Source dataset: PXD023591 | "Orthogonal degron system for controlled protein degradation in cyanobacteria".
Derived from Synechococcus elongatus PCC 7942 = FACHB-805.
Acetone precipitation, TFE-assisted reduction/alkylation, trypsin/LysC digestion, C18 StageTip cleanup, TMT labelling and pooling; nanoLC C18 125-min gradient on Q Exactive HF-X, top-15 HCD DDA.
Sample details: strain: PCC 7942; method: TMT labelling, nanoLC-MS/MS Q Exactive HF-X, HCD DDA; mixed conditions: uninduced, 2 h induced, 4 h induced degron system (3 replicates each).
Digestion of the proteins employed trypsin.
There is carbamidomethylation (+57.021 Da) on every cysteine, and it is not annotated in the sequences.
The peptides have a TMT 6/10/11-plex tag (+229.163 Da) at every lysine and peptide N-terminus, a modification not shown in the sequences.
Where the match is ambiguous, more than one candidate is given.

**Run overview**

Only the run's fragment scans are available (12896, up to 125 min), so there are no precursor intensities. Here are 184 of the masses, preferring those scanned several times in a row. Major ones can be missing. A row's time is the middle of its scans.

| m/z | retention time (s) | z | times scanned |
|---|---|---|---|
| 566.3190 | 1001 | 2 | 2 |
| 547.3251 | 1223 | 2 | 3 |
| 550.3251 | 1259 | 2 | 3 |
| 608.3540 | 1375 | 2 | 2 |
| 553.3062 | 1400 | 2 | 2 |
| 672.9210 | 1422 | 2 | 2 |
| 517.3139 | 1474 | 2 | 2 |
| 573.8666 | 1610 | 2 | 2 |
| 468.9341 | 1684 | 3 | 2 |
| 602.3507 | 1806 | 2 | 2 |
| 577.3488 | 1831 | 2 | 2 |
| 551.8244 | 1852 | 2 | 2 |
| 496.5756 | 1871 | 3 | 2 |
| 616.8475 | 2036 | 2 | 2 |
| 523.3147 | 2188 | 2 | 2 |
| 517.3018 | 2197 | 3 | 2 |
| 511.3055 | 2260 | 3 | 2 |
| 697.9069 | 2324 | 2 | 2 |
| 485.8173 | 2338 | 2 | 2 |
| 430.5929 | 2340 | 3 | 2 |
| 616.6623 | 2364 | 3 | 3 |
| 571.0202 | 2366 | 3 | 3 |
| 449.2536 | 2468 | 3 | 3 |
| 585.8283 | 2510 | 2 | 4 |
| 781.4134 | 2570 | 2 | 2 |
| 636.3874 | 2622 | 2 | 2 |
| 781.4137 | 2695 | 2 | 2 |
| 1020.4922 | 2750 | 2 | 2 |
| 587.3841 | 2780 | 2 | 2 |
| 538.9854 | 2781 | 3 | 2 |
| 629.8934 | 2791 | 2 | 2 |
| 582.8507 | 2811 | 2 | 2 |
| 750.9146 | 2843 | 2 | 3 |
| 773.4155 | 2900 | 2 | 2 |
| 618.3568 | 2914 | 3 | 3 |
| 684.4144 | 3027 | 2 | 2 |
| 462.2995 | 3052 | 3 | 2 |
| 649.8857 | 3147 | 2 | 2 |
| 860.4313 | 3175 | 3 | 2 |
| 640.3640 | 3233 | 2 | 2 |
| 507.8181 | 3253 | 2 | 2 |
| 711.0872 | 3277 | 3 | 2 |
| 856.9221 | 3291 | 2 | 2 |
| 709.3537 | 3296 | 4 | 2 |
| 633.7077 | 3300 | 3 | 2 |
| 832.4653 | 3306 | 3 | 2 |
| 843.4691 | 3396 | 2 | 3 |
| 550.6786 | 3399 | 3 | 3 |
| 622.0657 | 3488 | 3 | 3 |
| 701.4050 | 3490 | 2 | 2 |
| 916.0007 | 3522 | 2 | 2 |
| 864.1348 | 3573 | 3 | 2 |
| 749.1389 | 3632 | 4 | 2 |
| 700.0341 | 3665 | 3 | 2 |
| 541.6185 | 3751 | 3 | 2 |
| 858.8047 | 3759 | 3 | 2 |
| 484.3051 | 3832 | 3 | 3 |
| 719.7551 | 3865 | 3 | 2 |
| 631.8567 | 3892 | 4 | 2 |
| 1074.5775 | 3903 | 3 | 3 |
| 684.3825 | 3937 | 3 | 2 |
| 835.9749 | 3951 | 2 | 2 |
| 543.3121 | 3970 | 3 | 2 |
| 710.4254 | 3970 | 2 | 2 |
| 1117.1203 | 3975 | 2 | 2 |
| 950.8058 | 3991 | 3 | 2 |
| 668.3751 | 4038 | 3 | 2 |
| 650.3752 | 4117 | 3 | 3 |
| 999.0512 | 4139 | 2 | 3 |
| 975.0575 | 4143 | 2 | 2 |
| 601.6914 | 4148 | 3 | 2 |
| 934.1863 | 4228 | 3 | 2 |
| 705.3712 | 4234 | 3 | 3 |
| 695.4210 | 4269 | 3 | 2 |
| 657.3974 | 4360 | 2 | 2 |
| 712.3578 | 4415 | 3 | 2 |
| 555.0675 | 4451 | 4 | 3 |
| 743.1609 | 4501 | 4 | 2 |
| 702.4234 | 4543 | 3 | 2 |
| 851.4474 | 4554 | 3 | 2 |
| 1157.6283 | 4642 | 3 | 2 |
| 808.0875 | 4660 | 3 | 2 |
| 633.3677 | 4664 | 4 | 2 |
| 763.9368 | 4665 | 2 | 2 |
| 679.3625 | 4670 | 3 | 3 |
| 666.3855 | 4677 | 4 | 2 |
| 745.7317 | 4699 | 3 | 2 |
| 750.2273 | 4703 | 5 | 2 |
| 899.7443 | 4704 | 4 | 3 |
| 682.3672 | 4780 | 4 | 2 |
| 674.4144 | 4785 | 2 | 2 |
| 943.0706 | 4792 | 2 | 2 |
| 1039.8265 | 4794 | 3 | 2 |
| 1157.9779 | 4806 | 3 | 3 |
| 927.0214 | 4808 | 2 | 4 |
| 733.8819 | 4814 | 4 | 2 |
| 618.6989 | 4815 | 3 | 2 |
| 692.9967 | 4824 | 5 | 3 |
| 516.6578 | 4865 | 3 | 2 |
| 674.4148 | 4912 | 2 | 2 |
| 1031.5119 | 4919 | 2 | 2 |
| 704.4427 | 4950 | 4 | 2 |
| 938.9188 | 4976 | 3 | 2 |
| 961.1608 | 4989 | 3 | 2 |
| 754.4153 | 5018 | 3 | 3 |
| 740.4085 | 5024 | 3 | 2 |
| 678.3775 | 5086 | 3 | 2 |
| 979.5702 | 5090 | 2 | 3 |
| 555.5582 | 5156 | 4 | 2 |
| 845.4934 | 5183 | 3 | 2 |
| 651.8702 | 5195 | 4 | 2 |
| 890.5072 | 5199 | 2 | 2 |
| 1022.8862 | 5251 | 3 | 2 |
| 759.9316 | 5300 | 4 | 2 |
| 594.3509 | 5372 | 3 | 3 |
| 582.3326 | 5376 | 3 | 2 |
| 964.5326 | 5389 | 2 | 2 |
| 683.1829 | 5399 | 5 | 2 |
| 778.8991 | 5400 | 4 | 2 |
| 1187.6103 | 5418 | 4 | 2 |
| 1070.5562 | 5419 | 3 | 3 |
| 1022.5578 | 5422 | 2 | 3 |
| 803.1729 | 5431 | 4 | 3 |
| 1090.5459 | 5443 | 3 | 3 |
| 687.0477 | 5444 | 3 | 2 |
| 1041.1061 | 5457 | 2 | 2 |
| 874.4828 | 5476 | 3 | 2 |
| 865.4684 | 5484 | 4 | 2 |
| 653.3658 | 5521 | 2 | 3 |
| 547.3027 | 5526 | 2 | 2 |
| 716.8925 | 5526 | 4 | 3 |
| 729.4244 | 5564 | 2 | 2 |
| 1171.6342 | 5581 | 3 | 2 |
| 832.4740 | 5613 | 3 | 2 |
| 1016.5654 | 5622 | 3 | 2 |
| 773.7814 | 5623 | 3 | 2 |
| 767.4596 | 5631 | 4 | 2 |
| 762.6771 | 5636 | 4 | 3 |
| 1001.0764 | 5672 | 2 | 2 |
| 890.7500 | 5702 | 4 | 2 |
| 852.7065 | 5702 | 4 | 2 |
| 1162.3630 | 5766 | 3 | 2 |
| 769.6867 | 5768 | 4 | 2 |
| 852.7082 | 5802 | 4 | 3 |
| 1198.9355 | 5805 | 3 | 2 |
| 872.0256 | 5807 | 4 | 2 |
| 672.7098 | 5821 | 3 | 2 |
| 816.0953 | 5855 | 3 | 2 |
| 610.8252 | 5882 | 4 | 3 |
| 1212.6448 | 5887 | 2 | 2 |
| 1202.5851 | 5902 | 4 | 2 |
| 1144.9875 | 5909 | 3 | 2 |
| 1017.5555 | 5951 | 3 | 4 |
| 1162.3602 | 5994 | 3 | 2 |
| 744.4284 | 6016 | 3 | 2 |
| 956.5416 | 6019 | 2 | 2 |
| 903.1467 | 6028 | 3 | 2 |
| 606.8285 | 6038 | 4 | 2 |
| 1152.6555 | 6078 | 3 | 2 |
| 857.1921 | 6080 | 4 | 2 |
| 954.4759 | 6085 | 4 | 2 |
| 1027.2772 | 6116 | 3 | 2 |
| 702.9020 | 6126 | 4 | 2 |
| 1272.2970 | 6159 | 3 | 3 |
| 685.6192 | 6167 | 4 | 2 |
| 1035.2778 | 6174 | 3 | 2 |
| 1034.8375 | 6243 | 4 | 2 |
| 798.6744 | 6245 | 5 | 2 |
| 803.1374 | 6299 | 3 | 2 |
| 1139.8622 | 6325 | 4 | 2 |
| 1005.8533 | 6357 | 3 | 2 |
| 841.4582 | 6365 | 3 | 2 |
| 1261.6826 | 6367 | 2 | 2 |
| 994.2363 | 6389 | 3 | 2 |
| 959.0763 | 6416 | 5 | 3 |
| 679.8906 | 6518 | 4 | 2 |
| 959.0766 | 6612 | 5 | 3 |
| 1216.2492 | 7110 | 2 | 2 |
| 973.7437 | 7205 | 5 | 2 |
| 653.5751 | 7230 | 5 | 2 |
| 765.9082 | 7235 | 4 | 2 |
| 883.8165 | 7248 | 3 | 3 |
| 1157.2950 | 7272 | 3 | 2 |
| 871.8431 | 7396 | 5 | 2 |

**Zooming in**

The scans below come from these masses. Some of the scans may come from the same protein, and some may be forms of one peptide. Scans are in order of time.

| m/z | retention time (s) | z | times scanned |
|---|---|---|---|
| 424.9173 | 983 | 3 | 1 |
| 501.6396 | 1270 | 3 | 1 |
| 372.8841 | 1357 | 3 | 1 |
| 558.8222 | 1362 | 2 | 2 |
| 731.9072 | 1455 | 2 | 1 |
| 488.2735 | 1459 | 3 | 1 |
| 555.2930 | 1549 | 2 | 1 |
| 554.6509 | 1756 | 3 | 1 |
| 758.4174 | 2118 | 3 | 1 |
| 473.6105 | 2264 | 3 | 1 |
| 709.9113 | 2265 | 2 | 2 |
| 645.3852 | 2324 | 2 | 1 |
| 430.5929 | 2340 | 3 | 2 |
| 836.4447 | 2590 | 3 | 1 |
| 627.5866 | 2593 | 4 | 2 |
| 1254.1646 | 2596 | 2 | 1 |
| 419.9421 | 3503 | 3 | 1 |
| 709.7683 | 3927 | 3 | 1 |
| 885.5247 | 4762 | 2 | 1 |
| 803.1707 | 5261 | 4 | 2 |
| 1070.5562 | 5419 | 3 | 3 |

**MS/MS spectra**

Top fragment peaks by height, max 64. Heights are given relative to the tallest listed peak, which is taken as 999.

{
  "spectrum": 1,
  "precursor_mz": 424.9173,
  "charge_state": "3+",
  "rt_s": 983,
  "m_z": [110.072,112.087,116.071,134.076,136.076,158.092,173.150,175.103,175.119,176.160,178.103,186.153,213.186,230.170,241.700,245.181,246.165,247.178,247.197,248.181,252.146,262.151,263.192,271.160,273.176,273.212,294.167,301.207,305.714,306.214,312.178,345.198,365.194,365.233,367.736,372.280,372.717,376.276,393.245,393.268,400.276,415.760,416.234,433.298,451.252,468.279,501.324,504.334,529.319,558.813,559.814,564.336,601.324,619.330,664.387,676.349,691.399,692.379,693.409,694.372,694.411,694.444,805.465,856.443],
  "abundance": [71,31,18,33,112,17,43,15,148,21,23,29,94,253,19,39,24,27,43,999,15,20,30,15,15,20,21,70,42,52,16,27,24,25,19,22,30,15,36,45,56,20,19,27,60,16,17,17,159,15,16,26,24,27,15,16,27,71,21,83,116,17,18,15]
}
First choice: AVEYIHRR
Probability: 99%
What each peak is:
110.072 Imm-H
112.087 Imm-R-NH3
136.076 Imm-Y
158.092 y1-NH3
175.119 y1
230.170 intact tag
273.212 a1
301.207 b1
372.280 a2
372.717 y5^2
400.276 b2
451.252 y3-NH3
468.279 y3
501.324 a3
529.319 b3
564.336 y4-NH3
664.387 a4
692.379 b4
805.465 b5
856.443 y6-NH3

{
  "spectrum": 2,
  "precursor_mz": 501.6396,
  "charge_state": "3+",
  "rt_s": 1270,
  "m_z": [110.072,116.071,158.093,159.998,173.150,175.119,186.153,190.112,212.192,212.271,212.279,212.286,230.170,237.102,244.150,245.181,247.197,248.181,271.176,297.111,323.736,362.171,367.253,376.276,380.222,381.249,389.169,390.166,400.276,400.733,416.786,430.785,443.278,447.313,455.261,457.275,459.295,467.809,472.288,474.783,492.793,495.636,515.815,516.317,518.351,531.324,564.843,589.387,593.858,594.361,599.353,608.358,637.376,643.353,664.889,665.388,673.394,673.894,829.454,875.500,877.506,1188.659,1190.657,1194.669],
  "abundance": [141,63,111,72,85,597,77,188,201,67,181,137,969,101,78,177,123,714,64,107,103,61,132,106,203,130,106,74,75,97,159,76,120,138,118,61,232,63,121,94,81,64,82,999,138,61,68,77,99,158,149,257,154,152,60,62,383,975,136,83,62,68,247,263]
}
First choice: SKSVGNPSIR
Probability: 99%
What each peak is:
158.093 y1-NH3
175.119 y1
230.170 intact tag
271.176 y2-NH3
381.249 b3^2
430.785 b4^2
455.261 y4-NH3
459.295 b5^2
472.288 y4
495.636 precursor-H2O^3
516.317 b6^2
564.843 b7^2
593.858 y9^2
599.353 b8-H2O^2
608.358 b8^2
643.353 y6
829.454 y8

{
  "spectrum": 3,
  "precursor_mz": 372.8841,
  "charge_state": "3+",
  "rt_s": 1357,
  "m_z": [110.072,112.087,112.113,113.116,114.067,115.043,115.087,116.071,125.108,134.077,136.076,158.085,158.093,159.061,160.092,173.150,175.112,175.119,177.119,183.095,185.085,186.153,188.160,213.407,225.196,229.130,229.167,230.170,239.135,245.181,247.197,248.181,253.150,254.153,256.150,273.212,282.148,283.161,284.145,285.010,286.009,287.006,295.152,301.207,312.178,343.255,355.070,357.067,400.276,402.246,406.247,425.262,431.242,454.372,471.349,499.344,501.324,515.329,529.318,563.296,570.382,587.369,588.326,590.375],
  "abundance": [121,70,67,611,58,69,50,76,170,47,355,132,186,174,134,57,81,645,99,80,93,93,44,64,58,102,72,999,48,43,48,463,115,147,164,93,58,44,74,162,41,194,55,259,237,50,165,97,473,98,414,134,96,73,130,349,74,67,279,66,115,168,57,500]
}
Against scan 1, the neutral mass is about 156.10 Da lighter. Recurring here: that scan's b1, b2, b3 and y1. Moved by the same mass: that scan's y3 to 312.178 (y2 here).
First choice: AVEYIHR
Probability: 99%
What each peak is:
110.072 Imm-H
112.087 Imm-R-NH3
136.076 Imm-Y
158.093 y1-NH3
175.119 y1
230.170 intact tag
273.212 a1
295.152 y2-NH3
301.207 b1
312.178 y2
400.276 b2
425.262 y3
501.324 a3
529.318 b3
588.326 y4

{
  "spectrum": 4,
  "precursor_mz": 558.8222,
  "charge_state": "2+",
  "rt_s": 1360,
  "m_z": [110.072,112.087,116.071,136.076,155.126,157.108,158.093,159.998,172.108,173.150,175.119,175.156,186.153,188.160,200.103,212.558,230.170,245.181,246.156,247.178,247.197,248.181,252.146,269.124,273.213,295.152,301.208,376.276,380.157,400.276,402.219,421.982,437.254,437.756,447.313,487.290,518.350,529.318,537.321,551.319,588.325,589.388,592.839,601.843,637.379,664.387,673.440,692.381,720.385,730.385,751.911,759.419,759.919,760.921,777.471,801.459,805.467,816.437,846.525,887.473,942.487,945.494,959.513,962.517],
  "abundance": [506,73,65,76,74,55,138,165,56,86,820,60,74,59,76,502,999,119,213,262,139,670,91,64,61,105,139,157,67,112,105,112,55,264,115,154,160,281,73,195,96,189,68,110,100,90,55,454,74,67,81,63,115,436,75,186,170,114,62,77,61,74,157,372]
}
The same neutral mass as scan 3, in a different charge state and at about the same time. Shared peaks include scan 3's b1, b2, b3, y1 and y4.
First choice: AVEYIHR
Probability: 99%
What each peak is:
110.072 Imm-H
112.087 Imm-R-NH3
136.076 Imm-Y
157.108 y1-H2O
158.093 y1-NH3
175.119 y1
230.170 intact tag
273.213 a1
295.152 y2-NH3
301.208 b1
400.276 b2
529.318 b3
588.325 y4
664.387 a4
692.381 b4
777.471 a5
805.467 b5
816.437 y6

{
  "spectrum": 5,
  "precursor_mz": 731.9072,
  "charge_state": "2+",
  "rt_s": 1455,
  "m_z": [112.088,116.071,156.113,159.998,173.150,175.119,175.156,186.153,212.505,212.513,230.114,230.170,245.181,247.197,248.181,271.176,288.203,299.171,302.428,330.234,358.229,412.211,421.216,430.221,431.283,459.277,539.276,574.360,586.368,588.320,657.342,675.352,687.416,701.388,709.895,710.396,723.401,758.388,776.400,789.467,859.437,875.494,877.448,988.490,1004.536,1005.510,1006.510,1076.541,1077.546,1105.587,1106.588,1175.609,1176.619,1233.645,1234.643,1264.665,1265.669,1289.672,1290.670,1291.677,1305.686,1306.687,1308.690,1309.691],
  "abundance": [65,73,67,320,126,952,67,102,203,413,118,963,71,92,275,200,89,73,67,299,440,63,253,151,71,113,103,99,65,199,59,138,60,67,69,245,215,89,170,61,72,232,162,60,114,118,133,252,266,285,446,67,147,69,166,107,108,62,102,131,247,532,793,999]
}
First choice: QTESTTQAVIR
Probability: 99%
What each peak is:
112.088 Imm-R-NH3
175.119 y1
230.170 intact tag
271.176 y2-NH3
288.203 y2
299.171 internal QAV
330.234 a1
358.229 b1
431.283 a2
459.277 b2
586.368 y5
588.320 b3
657.342 b4-H2O
675.352 b4
687.416 y6
723.401 precursor-NH3^2
758.388 b5-H2O
776.400 b5
859.437 b6-H2O
875.494 y8
877.448 b6
1004.536 y9
1005.510 b7
1006.510 b7 13C
1076.541 b8
1077.546 b8 13C
1105.587 y10
1175.609 b9

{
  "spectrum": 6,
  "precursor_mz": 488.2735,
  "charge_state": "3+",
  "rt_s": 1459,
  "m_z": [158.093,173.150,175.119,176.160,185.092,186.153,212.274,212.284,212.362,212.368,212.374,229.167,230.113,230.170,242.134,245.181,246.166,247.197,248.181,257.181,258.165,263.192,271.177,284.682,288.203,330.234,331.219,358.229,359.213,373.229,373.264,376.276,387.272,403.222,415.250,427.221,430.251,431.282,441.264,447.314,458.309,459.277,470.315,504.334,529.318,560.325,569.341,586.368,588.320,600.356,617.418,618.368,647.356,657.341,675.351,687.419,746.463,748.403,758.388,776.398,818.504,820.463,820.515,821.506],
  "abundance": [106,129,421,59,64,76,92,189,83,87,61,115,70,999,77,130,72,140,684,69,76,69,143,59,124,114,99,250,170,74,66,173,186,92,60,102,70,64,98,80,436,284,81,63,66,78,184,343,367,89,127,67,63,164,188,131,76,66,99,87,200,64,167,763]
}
The same neutral mass as scan 5, at another charge and at about the same time. Recurring here: that scan's b2, b3, b4, b5, y1, y2, y5 and y6.
First choice: QTESTTQAVIR
Probability: 99%
What each peak is:
158.093 y1-NH3
175.119 y1
230.170 intact tag
271.177 y2-NH3
288.203 y2
330.234 a1
358.229 b1
387.272 y3
431.282 a2
441.264 b2-H2O
458.309 y4
459.277 b2
560.325 a3
569.341 y5-NH3
586.368 y5
588.320 b3
647.356 a4
657.341 b4-H2O
675.351 b4
687.419 y6
748.403 a5
758.388 b5-H2O
776.398 b5

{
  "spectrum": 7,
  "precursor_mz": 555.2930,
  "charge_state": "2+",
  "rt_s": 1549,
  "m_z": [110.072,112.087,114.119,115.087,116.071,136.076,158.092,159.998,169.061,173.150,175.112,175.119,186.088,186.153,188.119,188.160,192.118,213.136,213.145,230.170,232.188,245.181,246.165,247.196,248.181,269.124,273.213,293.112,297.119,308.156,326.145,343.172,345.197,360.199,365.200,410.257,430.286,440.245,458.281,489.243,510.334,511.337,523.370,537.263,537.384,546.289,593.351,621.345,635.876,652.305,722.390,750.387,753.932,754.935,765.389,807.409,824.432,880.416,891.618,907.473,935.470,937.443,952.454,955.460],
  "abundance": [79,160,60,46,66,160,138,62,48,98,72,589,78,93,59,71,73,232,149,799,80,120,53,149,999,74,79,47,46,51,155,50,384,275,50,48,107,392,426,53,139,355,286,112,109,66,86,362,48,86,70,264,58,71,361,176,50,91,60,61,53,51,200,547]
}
First choice: DLYEGQR
Probability: 99%
What each peak is:
112.087 Imm-R-NH3
136.076 Imm-Y
158.092 y1-NH3
175.119 y1
230.170 intact tag
343.172 y3-NH3
345.197 b1
360.199 y3
430.286 a2
458.281 b2
489.243 y4
546.289 precursor-H2O^2
593.351 a3
621.345 b3
652.305 y5
722.390 a4
750.387 b4
765.389 y6
807.409 b5
907.473 a6
935.470 b6

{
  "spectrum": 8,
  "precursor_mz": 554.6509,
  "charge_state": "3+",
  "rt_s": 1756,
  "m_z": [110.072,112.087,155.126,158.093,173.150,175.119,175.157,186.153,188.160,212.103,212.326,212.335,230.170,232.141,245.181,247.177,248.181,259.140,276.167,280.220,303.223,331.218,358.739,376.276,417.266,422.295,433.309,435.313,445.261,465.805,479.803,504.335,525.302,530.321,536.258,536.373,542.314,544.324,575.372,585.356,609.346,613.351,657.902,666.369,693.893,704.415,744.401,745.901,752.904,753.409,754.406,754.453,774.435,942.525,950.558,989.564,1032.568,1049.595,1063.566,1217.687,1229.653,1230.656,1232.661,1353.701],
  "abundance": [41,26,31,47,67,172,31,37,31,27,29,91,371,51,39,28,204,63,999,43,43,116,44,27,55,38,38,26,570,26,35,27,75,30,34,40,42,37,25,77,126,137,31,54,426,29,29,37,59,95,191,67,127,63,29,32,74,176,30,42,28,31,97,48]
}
First choice: TNPAPFGKDTR
Probability: 99%
What each peak is:
112.087 Imm-R-NH3
158.093 y1-NH3
175.119 y1
212.103 internal NP
230.170 intact tag
259.140 y2-NH3
276.167 y2
303.223 a1
331.218 b1
417.266 a2
445.261 b2
525.302 y7^2
542.314 b3
585.356 a4
609.346 y9^2
613.351 b4
666.369 y10^2
693.893 b9^2
774.435 internal PFGKD
1032.568 y7-NH3
1049.595 y7
1217.687 y9

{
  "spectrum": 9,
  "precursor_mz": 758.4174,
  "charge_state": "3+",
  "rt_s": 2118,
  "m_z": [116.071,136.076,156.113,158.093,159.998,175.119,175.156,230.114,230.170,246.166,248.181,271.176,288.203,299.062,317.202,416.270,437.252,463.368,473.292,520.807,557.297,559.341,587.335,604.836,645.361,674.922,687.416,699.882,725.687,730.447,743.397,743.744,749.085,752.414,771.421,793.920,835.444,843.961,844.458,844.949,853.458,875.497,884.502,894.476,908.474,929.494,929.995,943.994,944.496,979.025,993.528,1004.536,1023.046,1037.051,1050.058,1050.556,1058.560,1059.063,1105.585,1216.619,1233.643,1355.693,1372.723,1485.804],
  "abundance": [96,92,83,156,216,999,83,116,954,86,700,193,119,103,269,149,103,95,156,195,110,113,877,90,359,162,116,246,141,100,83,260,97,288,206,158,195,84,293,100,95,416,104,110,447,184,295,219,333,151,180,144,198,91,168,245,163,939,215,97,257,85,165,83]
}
Against scan 5, this peptide measures about 810.43 Da heavier. Recurring here: that scan's y1, y2, y6, y8, y9 and y10.
First choice: SVGNPSIRQTESTTQAVIR
Probability: 99%
What each peak is:
158.093 y1-NH3
175.119 y1
230.114 internal QT
230.170 intact tag
271.176 y2-NH3
288.203 y2
317.202 b1
416.270 b2
473.292 b3
520.807 b8^2
559.341 a4
587.335 b4
687.416 y6
699.882 b11^2
743.397 b12^2
752.414 precursor-H2O^3
771.421 b6
793.920 b13^2
835.444 b14-H2O^2
843.961 y15^2
875.497 y8
884.502 b7
908.474 b15^2
929.494 y17^2
929.995 y17^2 13C
943.994 b16^2
944.496 b16^2 13C
979.025 y18^2
993.528 b17^2
1004.536 y9
1105.585 y10
1216.619 y11-NH3
1233.643 y11
1372.723 y12-NH3

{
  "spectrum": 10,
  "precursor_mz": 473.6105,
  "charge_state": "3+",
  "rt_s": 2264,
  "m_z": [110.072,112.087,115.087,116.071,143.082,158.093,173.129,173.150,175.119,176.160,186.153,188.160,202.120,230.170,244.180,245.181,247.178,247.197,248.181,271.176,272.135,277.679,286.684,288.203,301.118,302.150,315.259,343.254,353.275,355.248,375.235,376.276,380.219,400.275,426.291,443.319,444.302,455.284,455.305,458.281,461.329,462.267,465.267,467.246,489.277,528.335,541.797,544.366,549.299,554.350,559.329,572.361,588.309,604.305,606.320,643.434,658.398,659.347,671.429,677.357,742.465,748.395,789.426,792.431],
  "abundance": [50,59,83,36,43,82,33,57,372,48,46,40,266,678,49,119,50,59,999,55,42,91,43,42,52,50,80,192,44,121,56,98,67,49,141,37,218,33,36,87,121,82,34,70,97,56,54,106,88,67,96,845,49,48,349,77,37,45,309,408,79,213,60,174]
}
First choice: LTQVAAGSSSIR
Probability: 99%
What each peak is:
112.087 Imm-R-NH3
115.087 internal AA-CO
143.082 internal AA
158.093 y1-NH3
175.119 y1
230.170 intact tag
271.176 y2-NH3
288.203 y2
315.259 a1
343.254 b1
375.235 y3
426.291 b2-H2O
444.302 b2
462.267 y4
544.366 a3
549.299 y5
554.350 b3-H2O
572.361 b3
588.309 y6-H2O
606.320 y6
643.434 a4
659.347 y7-H2O
671.429 b4
677.357 y7
742.465 b5
748.395 y8

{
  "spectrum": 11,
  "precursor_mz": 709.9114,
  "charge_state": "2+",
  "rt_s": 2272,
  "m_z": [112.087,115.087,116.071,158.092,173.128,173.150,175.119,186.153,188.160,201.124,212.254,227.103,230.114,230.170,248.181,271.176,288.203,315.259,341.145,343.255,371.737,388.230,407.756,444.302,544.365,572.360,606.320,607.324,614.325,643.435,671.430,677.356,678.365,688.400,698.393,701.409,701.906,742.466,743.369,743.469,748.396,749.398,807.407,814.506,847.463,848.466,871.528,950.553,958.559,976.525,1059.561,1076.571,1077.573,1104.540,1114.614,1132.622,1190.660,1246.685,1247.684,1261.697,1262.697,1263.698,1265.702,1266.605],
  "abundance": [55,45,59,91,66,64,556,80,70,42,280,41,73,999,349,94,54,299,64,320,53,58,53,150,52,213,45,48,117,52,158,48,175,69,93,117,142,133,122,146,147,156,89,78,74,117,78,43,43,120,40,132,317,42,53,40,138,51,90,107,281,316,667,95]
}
Same neutral mass as scan 10, at another charge and at about the same time. Recurring here: that scan's b3, b4, b5, y1, y2, y6, y7 and y8.
First choice: LTQVAAGSSSIR
Probability: 99%
What each peak is:
112.087 Imm-R-NH3
158.092 y1-NH3
175.119 y1
230.170 intact tag
271.176 y2-NH3
288.203 y2
315.259 a1
343.255 b1
444.302 b2
544.365 a3
572.360 b3
606.320 y6
643.435 a4
671.430 b4
677.356 y7
742.466 b5
748.396 y8
847.463 y9
1076.571 y11

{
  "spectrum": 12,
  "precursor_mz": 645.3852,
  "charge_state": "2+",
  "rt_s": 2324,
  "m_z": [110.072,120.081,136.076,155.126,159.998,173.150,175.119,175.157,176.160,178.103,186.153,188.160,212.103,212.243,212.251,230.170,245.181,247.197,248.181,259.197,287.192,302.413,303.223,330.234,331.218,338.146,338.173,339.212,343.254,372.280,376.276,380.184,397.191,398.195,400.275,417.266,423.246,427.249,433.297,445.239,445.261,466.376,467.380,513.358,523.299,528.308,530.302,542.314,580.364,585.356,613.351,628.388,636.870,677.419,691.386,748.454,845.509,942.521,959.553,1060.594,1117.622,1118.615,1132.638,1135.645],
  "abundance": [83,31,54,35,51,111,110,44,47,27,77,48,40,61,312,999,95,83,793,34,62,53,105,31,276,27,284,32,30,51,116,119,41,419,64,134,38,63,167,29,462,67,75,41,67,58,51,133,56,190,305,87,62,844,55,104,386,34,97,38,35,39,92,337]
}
Relative to scan 8, this peptide measures about 372.18 Da lighter. Recurring here: scan 8's b1, b2, b3 and b4. Moved by the same mass, divided by the ion's charge: that scan's y7 to 677.419 (y4 here), y7^2 to 339.212 (y4^2 here), y9 to 845.509 (y6 here).
First choice: TNPAPFGK
Probability: 99%
What each peak is:
120.081 Imm-F
230.170 intact tag
303.223 a1
331.218 b1
339.212 y4^2
376.276 y1
417.266 a2
427.249 b2-H2O
433.297 y2
445.261 b2
542.314 b3
580.364 y3
585.356 a4
613.351 b4
636.870 precursor-NH3^2
677.419 y4
748.454 y5
845.509 y6
942.521 y7-NH3
959.553 y7

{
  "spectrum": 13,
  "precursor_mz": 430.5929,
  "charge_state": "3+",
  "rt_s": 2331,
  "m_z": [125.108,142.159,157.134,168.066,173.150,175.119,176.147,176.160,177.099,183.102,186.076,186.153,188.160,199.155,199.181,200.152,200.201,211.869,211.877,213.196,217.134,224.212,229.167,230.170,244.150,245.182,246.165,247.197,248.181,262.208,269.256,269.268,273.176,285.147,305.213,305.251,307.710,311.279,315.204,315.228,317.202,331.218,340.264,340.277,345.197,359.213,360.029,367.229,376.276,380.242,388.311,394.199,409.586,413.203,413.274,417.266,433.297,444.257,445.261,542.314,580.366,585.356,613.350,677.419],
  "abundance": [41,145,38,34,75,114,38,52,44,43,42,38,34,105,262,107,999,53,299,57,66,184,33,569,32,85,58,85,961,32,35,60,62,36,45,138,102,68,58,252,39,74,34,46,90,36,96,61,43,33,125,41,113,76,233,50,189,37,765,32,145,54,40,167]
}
Same neutral mass as scan 12, in a different charge state and at about the same time. Recurring here: scan 12's b1, b2, b3, b4, y1, y2, y3 and y4.
First choice: TNPAPFGK
Probability: 99%
What each peak is:
230.170 intact tag
331.218 b1
376.276 y1
417.266 a2
433.297 y2
445.261 b2
542.314 b3
580.366 y3
585.356 a4
613.350 b4
677.419 y4

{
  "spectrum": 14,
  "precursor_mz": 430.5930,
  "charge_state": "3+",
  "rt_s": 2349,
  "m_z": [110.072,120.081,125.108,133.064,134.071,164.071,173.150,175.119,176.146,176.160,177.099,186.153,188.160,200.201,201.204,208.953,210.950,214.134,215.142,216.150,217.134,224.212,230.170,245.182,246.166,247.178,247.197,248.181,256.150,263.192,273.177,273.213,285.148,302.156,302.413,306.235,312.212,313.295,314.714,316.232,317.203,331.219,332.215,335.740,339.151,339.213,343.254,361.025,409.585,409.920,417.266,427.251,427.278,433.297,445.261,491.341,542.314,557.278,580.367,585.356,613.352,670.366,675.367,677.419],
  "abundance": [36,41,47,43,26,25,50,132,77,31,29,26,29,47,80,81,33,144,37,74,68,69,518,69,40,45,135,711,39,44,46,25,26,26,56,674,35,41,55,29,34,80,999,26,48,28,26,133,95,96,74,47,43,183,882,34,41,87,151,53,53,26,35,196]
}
The same precursor as scan 13 and at about the same time. The peaks in common include that scan's b1, b2, b3, b4, y2, y3 and y4.
First choice: TNPAPFGK
Probability: 99%
What each peak is:
120.081 Imm-F
230.170 intact tag
331.219 b1
339.213 y4^2
417.266 a2
427.251 b2-H2O
433.297 y2
445.261 b2
542.314 b3
580.367 y3
585.356 a4
613.352 b4
677.419 y4

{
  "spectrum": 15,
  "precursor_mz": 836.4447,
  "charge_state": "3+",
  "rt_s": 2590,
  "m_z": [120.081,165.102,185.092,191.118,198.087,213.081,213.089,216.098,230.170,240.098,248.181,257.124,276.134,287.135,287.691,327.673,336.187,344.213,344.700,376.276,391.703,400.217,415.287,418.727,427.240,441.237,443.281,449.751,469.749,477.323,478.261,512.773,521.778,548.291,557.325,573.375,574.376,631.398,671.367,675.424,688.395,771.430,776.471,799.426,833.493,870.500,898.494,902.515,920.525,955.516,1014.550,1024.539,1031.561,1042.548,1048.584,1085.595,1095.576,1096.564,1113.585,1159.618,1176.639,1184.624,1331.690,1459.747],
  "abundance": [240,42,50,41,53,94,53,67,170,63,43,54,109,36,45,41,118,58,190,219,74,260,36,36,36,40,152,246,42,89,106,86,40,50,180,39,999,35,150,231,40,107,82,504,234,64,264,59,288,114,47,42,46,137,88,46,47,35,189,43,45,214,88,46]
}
First choice: GGVNNQVGSAAFQQSGTTPTK
Probability: 99%
What each peak is:
120.081 Imm-F
198.087 internal QS-H2O
216.098 internal QS
230.170 intact tag
257.124 internal QQ
276.134 internal FQ
287.135 internal GSAA
287.691 y3^2
344.213 b2
376.276 y1
415.287 a3
443.281 b3
477.323 y2
557.325 b4
574.376 y3
671.367 b5
675.424 y4
771.430 a6
776.471 y5
799.426 b6
833.493 y6
870.500 a7
898.494 b7
902.515 y7-H2O
920.525 y7
955.516 b8
1014.550 a9
1024.539 b9-H2O
1031.561 y8-NH3
1042.548 b9
1048.584 y8
1085.595 a10
1095.576 b10-H2O
1096.564 b10-NH3
1113.585 b10
1159.618 y9-NH3
1176.639 y9
1184.624 b11
1331.690 b12
1459.747 b13

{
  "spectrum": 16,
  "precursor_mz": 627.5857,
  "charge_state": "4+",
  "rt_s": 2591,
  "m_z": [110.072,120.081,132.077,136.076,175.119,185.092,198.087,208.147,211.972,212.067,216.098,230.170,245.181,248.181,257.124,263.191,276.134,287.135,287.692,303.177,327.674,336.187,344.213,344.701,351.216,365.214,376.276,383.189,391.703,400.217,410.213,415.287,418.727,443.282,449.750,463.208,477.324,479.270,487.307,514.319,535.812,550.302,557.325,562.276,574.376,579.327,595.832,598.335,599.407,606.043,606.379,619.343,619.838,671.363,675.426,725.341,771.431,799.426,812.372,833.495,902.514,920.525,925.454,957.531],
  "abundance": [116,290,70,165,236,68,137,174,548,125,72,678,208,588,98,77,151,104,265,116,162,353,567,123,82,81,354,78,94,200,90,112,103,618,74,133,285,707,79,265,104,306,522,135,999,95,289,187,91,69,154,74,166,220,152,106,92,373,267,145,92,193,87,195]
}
The same neutral mass as scan 15, in a different charge state and at about the same time. Recurring here: that scan's b6, y1, y2, y3, y3^2, y4, y6 and y7.
First choice: GGVNNQVGSAAFQQSGTTPTK
Probability: 99%
What each peak is:
120.081 Imm-F
198.087 internal GSA-H2O
216.098 internal GSA
230.170 intact tag
287.135 internal GSAA
287.692 y3^2
344.213 b2
376.276 y1
415.287 a3
443.282 b3
477.324 y2
557.325 b4
574.376 y3
671.363 b5
675.426 y4
771.431 a6
799.426 b6
833.495 y6
902.514 y7-H2O
920.525 y7

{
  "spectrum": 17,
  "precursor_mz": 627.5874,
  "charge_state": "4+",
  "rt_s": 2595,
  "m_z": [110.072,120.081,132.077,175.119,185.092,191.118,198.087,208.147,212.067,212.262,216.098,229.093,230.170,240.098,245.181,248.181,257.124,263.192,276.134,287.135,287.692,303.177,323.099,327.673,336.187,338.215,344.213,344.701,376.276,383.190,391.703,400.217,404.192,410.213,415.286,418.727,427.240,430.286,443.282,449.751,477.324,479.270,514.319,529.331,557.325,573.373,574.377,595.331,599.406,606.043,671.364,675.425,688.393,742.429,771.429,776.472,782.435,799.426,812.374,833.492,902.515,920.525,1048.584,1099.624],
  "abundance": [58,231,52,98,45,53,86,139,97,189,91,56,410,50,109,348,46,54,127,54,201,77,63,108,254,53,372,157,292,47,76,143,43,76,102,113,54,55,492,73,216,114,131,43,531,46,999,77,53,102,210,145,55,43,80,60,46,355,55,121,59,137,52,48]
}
The same precursor as scan 16 and at about the same time. The peaks in common include that scan's b6, y1, y2, y3, y3^2, y4, y6 and y7.
First choice: GGVNNQVGSAAFQQSGTTPTK
Probability: 99%
What each peak is:
120.081 Imm-F
198.087 internal QS-H2O
216.098 internal QS
229.093 internal NN
230.170 intact tag
257.124 internal QQ
276.134 internal FQ
287.135 internal GSAA
287.692 y3^2
338.215 y4^2
344.213 b2
376.276 y1
404.192 internal FQQ
415.286 a3
443.282 b3
477.324 y2
529.331 a4
557.325 b4
574.377 y3
671.364 b5
675.425 y4
771.429 a6
776.472 y5
799.426 b6
833.492 y6
902.515 y7-H2O
920.525 y7
1048.584 y8

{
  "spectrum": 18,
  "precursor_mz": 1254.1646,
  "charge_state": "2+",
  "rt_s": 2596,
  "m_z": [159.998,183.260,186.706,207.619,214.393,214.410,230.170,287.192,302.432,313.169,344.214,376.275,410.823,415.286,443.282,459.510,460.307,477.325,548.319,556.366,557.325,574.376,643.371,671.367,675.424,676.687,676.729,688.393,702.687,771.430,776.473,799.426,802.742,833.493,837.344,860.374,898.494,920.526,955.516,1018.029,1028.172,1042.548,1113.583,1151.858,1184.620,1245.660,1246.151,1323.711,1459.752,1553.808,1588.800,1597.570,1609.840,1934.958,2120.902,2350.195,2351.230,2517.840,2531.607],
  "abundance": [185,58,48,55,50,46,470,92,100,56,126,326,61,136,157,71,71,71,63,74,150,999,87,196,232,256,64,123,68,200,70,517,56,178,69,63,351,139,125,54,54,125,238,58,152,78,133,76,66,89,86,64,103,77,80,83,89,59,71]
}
The same neutral mass as scan 16, at another charge and at about the same time. Recurring here: scan 16's b5, b6, y1, y2, y3, y4, y6 and y7.
First choice: GGVNNQVGSAAFQQSGTTPTK
Probability: 99%
What each peak is:
230.170 intact tag
287.192 b1
344.214 b2
376.275 y1
415.286 a3
443.282 b3
477.325 y2
556.366 y3-H2O
557.325 b4
574.376 y3
643.371 a5
671.367 b5
675.424 y4
771.430 a6
776.473 y5
799.426 b6
833.493 y6
898.494 b7
920.526 y7
955.516 b8
1042.548 b9
1113.583 b10
1184.620 b11
1245.660 precursor-NH3^2
1246.151 precursor-NH3^2 13C
1323.711 y10
1459.752 b13
1609.840 y14

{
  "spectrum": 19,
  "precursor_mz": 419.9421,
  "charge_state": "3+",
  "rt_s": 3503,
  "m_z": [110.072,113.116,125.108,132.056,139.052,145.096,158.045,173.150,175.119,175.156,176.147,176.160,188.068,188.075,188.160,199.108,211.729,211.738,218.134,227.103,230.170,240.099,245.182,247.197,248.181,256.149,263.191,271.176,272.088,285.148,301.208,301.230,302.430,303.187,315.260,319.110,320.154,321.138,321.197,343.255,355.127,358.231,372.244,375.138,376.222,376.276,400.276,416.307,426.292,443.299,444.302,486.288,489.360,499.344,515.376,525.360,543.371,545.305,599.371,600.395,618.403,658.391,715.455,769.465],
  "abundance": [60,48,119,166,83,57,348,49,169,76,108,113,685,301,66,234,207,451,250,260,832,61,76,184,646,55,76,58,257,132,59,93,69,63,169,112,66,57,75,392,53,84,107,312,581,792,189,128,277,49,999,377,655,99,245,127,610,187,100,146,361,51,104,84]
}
First choice: LTVPEIK
Probability: 99%
What each peak is:
230.170 intact tag
245.182 y2^2
315.260 a1
343.255 b1
358.231 y4^2
376.276 y1
416.307 a2
426.292 b2-H2O
444.302 b2
489.360 y2
515.376 a3
525.360 b3-H2O
543.371 b3
600.395 y3-H2O
618.403 y3
715.455 y4
769.465 b5

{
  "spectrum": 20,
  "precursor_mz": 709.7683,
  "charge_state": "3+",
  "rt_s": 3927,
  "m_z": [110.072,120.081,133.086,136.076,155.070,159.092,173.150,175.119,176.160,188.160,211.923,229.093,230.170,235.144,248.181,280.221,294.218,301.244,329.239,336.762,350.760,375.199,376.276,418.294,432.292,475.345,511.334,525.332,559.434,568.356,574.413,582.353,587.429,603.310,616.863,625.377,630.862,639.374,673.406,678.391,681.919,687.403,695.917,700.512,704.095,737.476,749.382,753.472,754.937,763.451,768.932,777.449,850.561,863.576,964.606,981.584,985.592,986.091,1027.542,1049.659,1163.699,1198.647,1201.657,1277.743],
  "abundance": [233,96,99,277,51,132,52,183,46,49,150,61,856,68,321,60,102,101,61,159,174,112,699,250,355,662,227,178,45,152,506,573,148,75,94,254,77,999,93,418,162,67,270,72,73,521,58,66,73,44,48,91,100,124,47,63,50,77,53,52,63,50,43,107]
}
First choice: KLYWNNLYVVK
Probability: 99%
What each peak is:
136.076 Imm-Y
159.092 Imm-W
229.093 internal NN
230.170 intact tag
294.218 b1^2
350.760 b2^2
376.276 y1
432.292 b3^2
475.345 y2
525.332 b4^2
559.434 a1
574.413 y3
582.353 b5^2
587.429 b1
630.862 b6-NH3^2
639.374 b6^2
687.403 b7-NH3^2
695.917 b7^2
700.512 b2
704.095 precursor-NH3^3
737.476 y4
768.932 b8-NH3^2
777.449 b8^2
850.561 y5
863.576 b3
964.606 y6
1049.659 b4
1163.699 b5
1277.743 b6

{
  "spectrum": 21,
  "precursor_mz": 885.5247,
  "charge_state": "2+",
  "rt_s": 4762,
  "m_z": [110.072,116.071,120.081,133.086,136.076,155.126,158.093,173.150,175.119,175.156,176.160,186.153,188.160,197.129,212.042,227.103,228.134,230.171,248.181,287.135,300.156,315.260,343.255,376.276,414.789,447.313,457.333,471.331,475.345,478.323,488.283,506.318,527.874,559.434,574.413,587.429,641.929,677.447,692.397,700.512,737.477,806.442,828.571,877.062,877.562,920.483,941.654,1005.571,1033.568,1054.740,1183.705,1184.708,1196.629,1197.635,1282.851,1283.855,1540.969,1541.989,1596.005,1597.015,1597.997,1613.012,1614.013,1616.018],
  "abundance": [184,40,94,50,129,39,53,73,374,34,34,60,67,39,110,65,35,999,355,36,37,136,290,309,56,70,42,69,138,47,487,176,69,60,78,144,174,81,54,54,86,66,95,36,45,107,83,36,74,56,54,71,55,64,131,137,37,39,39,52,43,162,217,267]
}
Relative to scan 20, this peptide measures about 357.25 Da lighter. Recurring here: that scan's y1, y2, y3 and y4. Shifted by that mass: scan 20's b2 to 343.255 (b1 here), b3 to 506.318 (b2 here), b4 to 692.397 (b3 here), b5 to 806.442 (b4 here), b6 to 920.483 (b5 here).
First choice: LYWNNLYVVK
Probability: 99%
What each peak is:
136.076 Imm-Y
230.171 intact tag
315.260 a1
343.255 b1
376.276 y1
457.333 y2-H2O
475.345 y2
478.323 a2
506.318 b2
574.413 y3
692.397 b3
737.477 y4
806.442 b4
920.483 b5
1005.571 a6
1033.568 b6
1196.629 b7
1197.635 b7 13C
Probably co-isolated: KLQIILDALER, 2+, precursor 885.57. Ions: y1 175.119, y4 488.283, b2 700.512, b3 828.571, b4 941.654, b5 1054.740, y10 1183.705, b7 1282.851, b10 1596.005

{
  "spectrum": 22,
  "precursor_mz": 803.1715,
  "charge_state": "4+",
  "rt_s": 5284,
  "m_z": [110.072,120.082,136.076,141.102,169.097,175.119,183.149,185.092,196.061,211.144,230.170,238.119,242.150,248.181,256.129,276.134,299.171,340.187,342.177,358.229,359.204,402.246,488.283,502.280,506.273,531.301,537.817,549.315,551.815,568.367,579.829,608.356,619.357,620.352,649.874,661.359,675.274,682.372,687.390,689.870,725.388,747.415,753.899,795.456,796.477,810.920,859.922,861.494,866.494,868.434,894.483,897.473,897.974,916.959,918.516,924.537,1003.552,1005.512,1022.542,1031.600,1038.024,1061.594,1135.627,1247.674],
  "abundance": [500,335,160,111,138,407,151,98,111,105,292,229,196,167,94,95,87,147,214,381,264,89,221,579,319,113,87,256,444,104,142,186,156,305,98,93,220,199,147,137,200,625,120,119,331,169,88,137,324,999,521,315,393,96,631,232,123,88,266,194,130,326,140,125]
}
First choice: QPLLDQHPYGAGNDPLEIQFGAIFPSR
Probability: 99%
What each peak is:
110.072 Imm-H
120.082 Imm-F
136.076 Imm-Y
175.119 y1
183.149 internal PL-CO
185.092 internal PS
211.144 internal PL
230.170 intact tag
242.150 internal IQ
276.134 internal QF
340.187 internal PLE
342.177 y3-NH3
358.229 b1
359.204 y3
506.273 y4
531.301 b7^2
568.367 b3
579.829 b8^2
619.357 y5
661.359 b9^2
689.870 b10^2
725.388 b11^2
747.415 y7
753.899 b12^2
796.477 b5
810.920 b13^2
859.922 b14-NH3^2
868.434 b14^2
894.483 y8
916.959 b15^2
924.537 b6
1005.512 y9-NH3
1022.542 y9
1038.024 b17^2
1061.594 b7
1135.627 y10

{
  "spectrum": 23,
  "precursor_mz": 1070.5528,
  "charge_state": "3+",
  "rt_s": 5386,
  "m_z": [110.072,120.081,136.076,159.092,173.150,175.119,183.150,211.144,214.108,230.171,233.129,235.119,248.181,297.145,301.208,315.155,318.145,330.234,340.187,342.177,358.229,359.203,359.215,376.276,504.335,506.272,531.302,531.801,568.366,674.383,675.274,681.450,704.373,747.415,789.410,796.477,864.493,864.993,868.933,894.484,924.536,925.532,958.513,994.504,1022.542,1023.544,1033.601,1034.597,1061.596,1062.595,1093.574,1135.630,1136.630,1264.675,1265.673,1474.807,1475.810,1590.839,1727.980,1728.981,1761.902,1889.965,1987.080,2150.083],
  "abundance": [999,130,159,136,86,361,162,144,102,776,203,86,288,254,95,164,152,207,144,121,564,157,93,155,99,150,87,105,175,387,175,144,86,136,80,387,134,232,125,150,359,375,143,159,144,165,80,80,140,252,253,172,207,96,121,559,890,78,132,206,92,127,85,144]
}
The same neutral mass as scan 22, in a different charge state, but 2 min later. The peaks in common include scan 22's b7^2, y1, y3, y4, y7, y8, y9 and y10.
First choice: QPLLDQHPYGAGNDPLEIQFGAIFPSR
Probability: 99%
What each peak is:
110.072 Imm-H
120.081 Imm-F
136.076 Imm-Y
175.119 y1
183.150 internal PL-CO
211.144 internal PL
230.171 intact tag
235.119 internal HP
318.145 internal PYG
330.234 a1
340.187 internal PLE
342.177 y3-NH3
358.229 b1
359.203 y3
506.272 y4
531.302 b7^2
531.801 b7^2 13C
568.366 b3
681.450 b4
704.373 internal PLLDQH
747.415 y7
796.477 b5
894.484 y8
924.536 b6
925.532 b6 13C
1022.542 y9
1023.544 y9 13C
1033.601 a7
1034.597 a7 13C
1061.596 b7
1135.630 y10
1136.630 y10 13C
1264.675 y11
1265.673 y11 13C
1474.807 y13
1475.810 y13 13C

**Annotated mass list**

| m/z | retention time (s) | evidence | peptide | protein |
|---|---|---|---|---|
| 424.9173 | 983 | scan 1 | AVEYIHRR | apcE |
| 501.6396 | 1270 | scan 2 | SKSVGNPSIR | apcE |
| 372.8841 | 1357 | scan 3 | AVEYIHR | apcE |
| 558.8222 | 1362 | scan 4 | AVEYIHR | apcE |
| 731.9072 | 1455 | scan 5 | QTESTTQAVIR | apcE |
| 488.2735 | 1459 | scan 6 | QTESTTQAVIR | apcE |
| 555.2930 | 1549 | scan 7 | DLYEGQR | apcE |
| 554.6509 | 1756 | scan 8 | TNPAPFGKDTR | apcE |
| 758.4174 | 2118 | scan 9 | SVGNPSIRQTESTTQAVIR | apcE |
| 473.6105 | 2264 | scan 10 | LTQVAAGSSSIR | apcE |
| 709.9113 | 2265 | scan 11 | LTQVAAGSSSIR | apcE |
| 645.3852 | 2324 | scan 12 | TNPAPFGK | apcE |
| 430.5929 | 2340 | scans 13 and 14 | TNPAPFGK | apcE |
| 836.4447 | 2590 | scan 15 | GGVNNQVGSAAFQQSGTTPTK | apcE |
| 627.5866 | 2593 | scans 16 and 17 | GGVNNQVGSAAFQQSGTTPTK | apcE |
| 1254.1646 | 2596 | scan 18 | GGVNNQVGSAAFQQSGTTPTK | apcE |
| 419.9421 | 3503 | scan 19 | LTVPEIK | apcE |
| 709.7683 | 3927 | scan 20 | KLYWNNLYVVK | apcE |
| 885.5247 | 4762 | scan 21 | LYWNNLYVVK | apcE |
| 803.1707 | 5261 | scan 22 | QPLLDQHPYGAGNDPLEIQFGAIFPSR | apcE |
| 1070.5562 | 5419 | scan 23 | QPLLDQHPYGAGNDPLEIQFGAIFPSR | apcE |

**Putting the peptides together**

- Scans 1, 2, 3, 4, 5, 6, 7, 8, 9, 10, 11, 12, 13, 14, 15, 16, 17, 18, 19, 20, 21, 22 and 23: 14 peptides of Phycobiliprotein ApcE (apcE, P28035). These scans cover residues 445-471, 477-487, 494-514, 518-550, 560-573 and 596-614 of its 705 residues.